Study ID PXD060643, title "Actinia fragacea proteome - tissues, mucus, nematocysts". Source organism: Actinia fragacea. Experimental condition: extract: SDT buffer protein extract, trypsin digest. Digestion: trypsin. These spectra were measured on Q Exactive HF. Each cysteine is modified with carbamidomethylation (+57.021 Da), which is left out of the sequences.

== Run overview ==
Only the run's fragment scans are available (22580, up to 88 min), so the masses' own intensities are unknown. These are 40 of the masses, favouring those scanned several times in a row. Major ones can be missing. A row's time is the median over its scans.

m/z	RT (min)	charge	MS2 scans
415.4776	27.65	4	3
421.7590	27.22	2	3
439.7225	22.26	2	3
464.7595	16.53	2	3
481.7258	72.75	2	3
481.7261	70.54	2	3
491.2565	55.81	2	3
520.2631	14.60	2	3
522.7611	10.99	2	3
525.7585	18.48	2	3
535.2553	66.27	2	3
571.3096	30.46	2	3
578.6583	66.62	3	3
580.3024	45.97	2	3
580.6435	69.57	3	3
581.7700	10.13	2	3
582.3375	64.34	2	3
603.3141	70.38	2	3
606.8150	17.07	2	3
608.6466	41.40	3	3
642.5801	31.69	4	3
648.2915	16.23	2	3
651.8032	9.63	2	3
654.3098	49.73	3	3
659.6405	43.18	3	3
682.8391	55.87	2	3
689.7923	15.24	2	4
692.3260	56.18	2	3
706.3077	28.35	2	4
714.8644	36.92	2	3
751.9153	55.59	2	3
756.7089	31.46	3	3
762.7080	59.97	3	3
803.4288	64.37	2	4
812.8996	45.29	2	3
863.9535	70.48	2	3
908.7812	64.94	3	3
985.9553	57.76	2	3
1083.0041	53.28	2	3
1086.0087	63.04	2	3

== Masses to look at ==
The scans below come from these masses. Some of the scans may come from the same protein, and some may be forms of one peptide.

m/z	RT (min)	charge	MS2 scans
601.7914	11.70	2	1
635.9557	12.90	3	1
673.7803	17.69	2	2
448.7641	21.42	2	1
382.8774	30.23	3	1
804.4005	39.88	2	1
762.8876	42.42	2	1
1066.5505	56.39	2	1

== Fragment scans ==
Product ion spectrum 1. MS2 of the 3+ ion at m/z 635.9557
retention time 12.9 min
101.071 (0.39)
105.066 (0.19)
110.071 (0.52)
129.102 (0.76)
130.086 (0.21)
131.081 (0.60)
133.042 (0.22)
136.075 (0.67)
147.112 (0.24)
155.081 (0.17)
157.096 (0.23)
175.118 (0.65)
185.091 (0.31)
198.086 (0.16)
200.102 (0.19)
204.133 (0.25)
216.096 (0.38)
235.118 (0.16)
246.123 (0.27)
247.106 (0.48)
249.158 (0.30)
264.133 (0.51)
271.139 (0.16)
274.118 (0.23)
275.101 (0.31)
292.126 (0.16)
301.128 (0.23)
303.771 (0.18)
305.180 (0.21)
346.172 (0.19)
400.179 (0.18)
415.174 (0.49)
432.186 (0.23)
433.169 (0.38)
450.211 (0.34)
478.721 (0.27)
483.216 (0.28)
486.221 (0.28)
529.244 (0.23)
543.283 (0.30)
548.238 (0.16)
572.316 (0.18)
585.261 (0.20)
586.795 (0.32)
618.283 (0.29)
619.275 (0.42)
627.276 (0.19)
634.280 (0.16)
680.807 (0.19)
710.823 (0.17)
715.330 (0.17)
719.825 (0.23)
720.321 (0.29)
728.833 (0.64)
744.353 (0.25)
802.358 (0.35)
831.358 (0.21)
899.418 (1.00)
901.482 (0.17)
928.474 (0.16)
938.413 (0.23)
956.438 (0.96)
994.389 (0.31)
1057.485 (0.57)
What each peak is: 147.112 = y1; 204.133 = y2; 305.180 = y3; 543.283 = y5; 715.330 = y7; 802.358 = y8; 899.418 = y9; 450.211 = y9²⁺; 956.438 = y10; 478.721 = y10²⁺; 1057.485 = y11; 529.244 = y11²⁺; 728.833 = y15²⁺; 292.126 = b2; 634.280 = b6; 129.102 = y1-H2O; 130.086 = y1-NH3; 938.413 = y10-H2O; 719.825 = y15-H2O²⁺; 720.321 = y15-NH3²⁺; 274.118 = b2-H2O; 275.101 = b2-NH3; 432.186 = b4-H2O; 433.169 = b4-NH3; 831.358 = b8-H2O; 101.071 = a1; 264.133 = a2; 155.081 = internal GP; 157.096 = internal PS-CO; 185.091 = internal PS; 198.086 = internal SQ-H2O; 216.096 = internal SQ; 400.179 = internal PSSQ; 110.071 = imm H; 136.075 = imm Y
Proposed peptides:
#1 QYGTPSSQTGPSGDHTTGK | 0.99

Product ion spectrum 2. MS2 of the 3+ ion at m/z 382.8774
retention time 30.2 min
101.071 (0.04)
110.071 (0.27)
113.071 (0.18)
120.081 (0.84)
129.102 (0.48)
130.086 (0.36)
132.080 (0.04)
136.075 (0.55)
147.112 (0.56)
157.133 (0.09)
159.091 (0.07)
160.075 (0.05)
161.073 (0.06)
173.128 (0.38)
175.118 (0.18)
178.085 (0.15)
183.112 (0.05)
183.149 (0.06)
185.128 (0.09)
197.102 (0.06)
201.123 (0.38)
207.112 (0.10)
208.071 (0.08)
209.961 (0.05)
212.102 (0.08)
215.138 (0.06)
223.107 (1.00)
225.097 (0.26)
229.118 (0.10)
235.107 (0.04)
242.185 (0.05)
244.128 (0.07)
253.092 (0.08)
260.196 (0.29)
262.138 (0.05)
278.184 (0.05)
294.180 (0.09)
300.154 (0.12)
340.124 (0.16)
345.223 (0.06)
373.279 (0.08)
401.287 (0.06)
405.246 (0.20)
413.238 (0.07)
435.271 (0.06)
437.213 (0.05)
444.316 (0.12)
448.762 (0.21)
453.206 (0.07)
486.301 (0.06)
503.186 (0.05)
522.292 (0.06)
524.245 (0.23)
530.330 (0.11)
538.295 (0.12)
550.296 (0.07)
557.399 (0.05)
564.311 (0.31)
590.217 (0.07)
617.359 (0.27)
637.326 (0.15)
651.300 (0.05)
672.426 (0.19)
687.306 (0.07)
What each peak is: 147.112 = y1; 260.196 = y2; 373.279 = y3; 444.316 = y4; 557.399 = y5; 672.426 = y6; 405.246 = y7²⁺; 448.762 = y8²⁺; 590.217 = b5; 129.102 = y1-H2O; 130.086 = y1-NH3; 242.185 = y2-H2O; 223.107 = a2; 300.154 = internal DIA; 340.124 = internal SHD; 413.238 = internal DIAL; 437.213 = internal HDIA; 453.206 = internal SHDI; 503.186 = internal YSHD; 110.071 = imm H; 136.075 = imm Y
Proposed peptides:
#1 SYSHDIALLK | 0.99

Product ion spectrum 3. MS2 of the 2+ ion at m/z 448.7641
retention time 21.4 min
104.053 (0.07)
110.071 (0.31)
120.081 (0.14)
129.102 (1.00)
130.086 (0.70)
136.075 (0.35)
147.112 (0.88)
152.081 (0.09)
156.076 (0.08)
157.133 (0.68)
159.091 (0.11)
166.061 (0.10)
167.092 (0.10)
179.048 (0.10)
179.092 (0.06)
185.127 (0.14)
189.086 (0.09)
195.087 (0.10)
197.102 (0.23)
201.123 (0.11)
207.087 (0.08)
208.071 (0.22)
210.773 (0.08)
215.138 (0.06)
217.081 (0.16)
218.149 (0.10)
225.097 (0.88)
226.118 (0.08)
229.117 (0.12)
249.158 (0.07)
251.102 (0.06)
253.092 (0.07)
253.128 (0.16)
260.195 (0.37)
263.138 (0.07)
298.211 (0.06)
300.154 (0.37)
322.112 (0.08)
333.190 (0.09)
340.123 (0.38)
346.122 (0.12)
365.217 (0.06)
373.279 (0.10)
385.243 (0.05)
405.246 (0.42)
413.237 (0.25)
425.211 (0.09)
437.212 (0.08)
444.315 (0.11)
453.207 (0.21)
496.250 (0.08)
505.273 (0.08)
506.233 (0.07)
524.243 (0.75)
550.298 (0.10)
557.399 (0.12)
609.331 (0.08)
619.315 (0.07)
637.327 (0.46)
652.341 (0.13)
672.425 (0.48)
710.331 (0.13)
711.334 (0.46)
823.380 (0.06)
Compared with scan 2, this peptide measures about 250.10 Da lighter. Recurring here: scan 2's y1, y2, y3, y4, y5, y6 and y7²⁺. Moved by the same mass: scan 2's b5 to 340.123 (b3 here).
What each peak is: 147.112 = y1; 260.195 = y2; 373.279 = y3; 444.315 = y4; 557.399 = y5; 672.425 = y6; 405.246 = y7²⁺; 225.097 = b2; 340.123 = b3; 453.207 = b4; 524.243 = b5; 637.327 = b6; 129.102 = y1-H2O; 130.086 = y1-NH3; 207.087 = b2-H2O; 322.112 = b3-H2O; 506.233 = b5-H2O; 619.315 = b6-H2O; 197.102 = a2; 425.211 = a4; 496.250 = a5; 609.331 = a6; 157.133 = internal IA-CO; 185.127 = internal IA; 201.123 = internal DI-CO; 229.117 = internal DI; 253.092 = internal HD; 298.211 = internal IAL; 300.154 = internal DIA; 413.237 = internal DIAL; 437.212 = internal HDIA; 110.071 = imm H
Proposed peptides:
#1 SHDIALLK | 0.98

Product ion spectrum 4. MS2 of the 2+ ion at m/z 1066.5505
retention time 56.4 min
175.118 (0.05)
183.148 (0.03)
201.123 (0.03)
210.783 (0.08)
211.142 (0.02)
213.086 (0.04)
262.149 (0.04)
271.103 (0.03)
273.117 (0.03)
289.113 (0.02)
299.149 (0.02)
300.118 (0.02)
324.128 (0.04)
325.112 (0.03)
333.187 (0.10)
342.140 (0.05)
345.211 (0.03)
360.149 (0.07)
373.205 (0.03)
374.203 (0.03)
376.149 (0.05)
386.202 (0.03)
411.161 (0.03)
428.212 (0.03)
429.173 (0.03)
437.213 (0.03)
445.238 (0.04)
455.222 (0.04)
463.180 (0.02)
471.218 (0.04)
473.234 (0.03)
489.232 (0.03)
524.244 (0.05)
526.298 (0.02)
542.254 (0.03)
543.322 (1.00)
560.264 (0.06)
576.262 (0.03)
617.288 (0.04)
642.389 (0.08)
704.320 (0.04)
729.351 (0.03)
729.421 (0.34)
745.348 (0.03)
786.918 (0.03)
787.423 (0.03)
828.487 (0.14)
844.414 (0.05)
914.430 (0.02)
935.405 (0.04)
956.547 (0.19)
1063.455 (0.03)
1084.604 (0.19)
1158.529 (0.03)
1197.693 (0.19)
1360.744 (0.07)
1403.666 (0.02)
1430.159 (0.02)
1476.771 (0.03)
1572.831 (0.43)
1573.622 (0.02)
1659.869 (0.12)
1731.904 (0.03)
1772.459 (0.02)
What each peak is: 175.118 = y1; 262.149 = y2; 333.187 = y3; 543.322 = y5; 642.389 = y6; 729.421 = y7; 828.487 = y8; 956.547 = y9; 1084.604 = y10; 1197.693 = y11; 1360.744 = y12; 1572.831 = y14; 786.918 = y14²⁺; 1659.869 = y15; 201.123 = b2; 473.234 = b6; 560.264 = b7; 935.405 = b10; 1403.666 = b14; 526.298 = y5-NH3; 455.222 = b6-H2O; 542.254 = b7-H2O; 1158.529 = b12-H2O; 445.238 = a6; 183.148 = internal PI-CO; 211.142 = internal PI; 213.086 = internal PD; 273.117 = internal SGGA; 289.113 = internal SSGG; 300.118 = internal SPD; 376.149 = internal PDY; 463.180 = internal SPDY; 489.232 = internal PDYL; 617.288 = internal PDYLQ; 745.348 = internal PDYLQQ; 787.423 = y14²⁺+i
Proposed peptides:
#1 LSSGGASPDYLQQVSVPIASR | 0.99

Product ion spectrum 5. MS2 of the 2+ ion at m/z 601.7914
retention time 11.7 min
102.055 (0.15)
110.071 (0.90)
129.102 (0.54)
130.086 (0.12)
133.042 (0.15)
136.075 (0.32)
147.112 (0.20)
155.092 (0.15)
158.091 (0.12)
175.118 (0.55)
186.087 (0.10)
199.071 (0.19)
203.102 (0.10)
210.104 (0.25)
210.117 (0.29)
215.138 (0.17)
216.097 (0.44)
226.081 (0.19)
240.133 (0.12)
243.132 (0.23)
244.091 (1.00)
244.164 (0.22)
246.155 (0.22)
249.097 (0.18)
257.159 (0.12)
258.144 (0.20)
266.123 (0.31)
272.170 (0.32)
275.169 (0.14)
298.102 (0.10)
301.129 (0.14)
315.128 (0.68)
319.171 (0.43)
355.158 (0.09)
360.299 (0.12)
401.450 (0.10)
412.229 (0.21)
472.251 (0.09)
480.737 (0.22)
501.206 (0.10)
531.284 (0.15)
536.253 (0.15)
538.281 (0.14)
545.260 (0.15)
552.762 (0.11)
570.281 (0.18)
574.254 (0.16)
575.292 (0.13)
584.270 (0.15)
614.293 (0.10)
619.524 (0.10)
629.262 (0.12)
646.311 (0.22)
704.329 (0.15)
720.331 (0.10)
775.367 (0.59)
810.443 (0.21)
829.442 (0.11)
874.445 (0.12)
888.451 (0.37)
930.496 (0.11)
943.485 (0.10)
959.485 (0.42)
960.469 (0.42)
What each peak is: 147.112 = y1; 275.169 = y2; 412.229 = y3; 575.292 = y4; 704.329 = y5; 775.367 = y6; 888.451 = y7; 959.485 = y8; 244.091 = b2; 315.128 = b3; 129.102 = y1-H2O; 130.086 = y1-NH3; 257.159 = y2-H2O; 258.144 = y2-NH3; 536.253 = y9-NH3²⁺; 226.081 = b2-H2O; 298.102 = b3-NH3; 216.097 = a2; 266.123 = internal HQ; 301.129 = internal YH; 501.206 = internal AEYH; 102.055 = imm E; 110.071 = imm H; 136.075 = imm Y
Proposed peptides:
#1 NEAIAEYHQK | 0.99

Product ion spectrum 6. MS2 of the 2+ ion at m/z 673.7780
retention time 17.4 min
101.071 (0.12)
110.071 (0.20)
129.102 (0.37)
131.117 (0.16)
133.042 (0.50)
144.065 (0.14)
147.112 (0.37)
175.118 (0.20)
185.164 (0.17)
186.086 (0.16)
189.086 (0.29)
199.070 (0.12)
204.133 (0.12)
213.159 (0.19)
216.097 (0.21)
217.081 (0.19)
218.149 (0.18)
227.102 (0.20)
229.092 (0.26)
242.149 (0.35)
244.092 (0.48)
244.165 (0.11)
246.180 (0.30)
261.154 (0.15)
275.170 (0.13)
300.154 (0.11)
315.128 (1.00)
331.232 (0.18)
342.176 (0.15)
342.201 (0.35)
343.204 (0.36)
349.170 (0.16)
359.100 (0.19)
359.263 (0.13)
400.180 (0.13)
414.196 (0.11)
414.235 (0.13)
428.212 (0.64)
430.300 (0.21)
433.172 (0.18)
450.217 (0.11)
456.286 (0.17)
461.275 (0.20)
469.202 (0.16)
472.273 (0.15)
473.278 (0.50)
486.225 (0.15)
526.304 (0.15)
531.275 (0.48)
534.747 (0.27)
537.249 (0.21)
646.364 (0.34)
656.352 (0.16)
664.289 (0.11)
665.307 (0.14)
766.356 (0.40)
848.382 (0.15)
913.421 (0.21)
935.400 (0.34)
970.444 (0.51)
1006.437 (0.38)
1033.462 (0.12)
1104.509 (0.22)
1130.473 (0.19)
What each peak is: 147.112 = y1; 349.170 = y3; 450.217 = y4; 537.249 = y5; 665.307 = y6; 766.356 = y7; 913.421 = y8; 970.444 = y9; 1130.473 = y10; 217.081 = b2; 129.102 = y1-H2O; 199.070 = b2-H2O; 359.100 = b3-H2O; 189.086 = a2; 101.071 = imm Q; 133.042 = imm C(cam)
Proposed peptides:
#1 DTCGFTQSTSDK | 0.99

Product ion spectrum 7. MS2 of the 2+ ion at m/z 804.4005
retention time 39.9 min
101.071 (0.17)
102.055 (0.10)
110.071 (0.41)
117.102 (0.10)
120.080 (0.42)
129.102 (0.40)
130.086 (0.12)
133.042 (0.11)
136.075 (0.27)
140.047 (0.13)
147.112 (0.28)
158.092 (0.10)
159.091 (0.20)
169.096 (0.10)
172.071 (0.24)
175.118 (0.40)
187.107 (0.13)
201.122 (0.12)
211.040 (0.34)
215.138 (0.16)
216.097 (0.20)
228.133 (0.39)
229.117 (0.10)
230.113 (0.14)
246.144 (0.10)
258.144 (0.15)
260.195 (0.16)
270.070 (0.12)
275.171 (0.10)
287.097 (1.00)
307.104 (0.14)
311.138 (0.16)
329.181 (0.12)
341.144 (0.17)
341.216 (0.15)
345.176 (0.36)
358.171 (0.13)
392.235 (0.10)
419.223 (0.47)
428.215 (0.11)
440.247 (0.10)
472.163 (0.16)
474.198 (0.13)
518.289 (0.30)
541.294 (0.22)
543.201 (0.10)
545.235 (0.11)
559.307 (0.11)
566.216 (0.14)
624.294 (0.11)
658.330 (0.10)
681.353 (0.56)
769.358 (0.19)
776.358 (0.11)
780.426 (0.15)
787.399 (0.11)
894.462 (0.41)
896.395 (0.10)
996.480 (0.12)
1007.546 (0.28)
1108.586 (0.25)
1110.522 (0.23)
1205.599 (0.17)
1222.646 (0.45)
What each peak is: 147.112 = y1; 419.223 = y4; 518.289 = y5; 681.353 = y6; 780.426 = y7; 894.462 = y8; 1007.546 = y9; 1108.586 = y10; 1222.646 = y11; 172.071 = b2; 287.097 = b3; 129.102 = y1-H2O; 130.086 = y1-NH3; 345.176 = y3-NH3; 1205.599 = y11-NH3; 270.070 = b3-NH3; 215.138 = internal TL; 216.097 = internal NT; 228.133 = internal LN; 329.181 = internal NTL; 136.075 = imm Y
Proposed peptides:
#1 GNDVNTLNVYVGNTK | 0.90

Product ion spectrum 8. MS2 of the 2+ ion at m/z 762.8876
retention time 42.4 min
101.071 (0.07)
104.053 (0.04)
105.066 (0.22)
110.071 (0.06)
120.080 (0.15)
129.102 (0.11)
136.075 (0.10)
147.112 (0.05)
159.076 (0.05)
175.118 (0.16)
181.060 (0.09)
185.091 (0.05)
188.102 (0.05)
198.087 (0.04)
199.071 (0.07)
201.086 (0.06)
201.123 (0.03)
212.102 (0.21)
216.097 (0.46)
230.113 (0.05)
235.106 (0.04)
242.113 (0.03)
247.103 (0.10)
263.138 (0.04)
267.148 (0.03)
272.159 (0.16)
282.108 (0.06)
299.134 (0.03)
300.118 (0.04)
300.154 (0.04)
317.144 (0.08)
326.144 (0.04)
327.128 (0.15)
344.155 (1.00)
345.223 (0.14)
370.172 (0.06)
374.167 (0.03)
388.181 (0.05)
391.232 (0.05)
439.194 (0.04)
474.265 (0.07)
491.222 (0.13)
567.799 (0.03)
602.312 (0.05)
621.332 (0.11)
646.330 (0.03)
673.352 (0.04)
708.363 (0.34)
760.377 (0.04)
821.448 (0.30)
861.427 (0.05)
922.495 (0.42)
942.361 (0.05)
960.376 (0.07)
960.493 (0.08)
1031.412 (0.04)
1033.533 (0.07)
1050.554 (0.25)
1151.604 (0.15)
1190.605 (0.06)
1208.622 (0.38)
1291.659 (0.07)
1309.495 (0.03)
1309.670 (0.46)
What each peak is: 175.118 = y1; 345.223 = y3; 474.265 = y4; 621.332 = y5; 708.363 = y6; 821.448 = y7; 922.495 = y8; 1050.554 = y9; 1151.604 = y10; 1208.622 = y11; 1309.670 = y12; 216.097 = b2; 317.144 = b3; 374.167 = b4; 1033.533 = y9-NH3; 1190.605 = y11-H2O; 1291.659 = y12-H2O; 646.330 = y12-H2O²⁺; 198.087 = b2-H2O; 199.071 = b2-NH3; 299.134 = b3-H2O; 300.118 = b3-NH3; 188.102 = a2; 159.076 = internal TG; 201.123 = internal LS; 212.102 = internal QT-H2O; 230.113 = internal QT; 235.106 = internal SF; 300.154 = internal EGI; 388.181 = internal QTGT; 101.071 = imm Q; 120.080 = imm F
Proposed peptides:
#1 SQTGTQTLSFEGIR | 0.99

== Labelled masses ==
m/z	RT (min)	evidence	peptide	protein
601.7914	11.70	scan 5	NEAIAEYHQK	MAM and LDL-receptor class A domain-containing protein 2-like (A0A6P8HHH5)
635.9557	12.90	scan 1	QYGTPSSQTGPSGDHTTGK	MAM and LDL-receptor class A domain-containing protein 2-like (A0A6P8HHH5)
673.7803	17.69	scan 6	DTCGFTQSTSDK	MAM and LDL-receptor class A domain-containing protein 2-like (A0A6P8HHH5)
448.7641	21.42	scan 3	SHDIALLK	MAM and LDL-receptor class A domain-containing protein 2-like (A0A6P8HHH5)
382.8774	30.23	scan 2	SYSHDIALLK	MAM and LDL-receptor class A domain-containing protein 2-like (A0A6P8HHH5)
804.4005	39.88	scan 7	GNDVNTLNVYVGNTK	MAM and LDL-receptor class A domain-containing protein 2-like (A0A6P8HHH5)
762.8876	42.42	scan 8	SQTGTQTLSFEGIR	MAM and LDL-receptor class A domain-containing protein 2-like (A0A6P8HHH5)
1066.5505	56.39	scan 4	LSSGGASPDYLQQVSVPIASR	MAM and LDL-receptor class A domain-containing protein 2-like (A0A6P8HHH5)

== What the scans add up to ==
- Scans 1, 2, 3, 4, 5, 6, 7 and 8: 8 peptides of MAM and LDL-receptor class A domain-containing protein 2-like (LOC116289314, A0A6P8HHH5, Actinia tenebrosa). These scans cover residues 81-90, 265-276, 341-355, 450-468, 542-555, 695-704 and 741-761 of its 843 residues.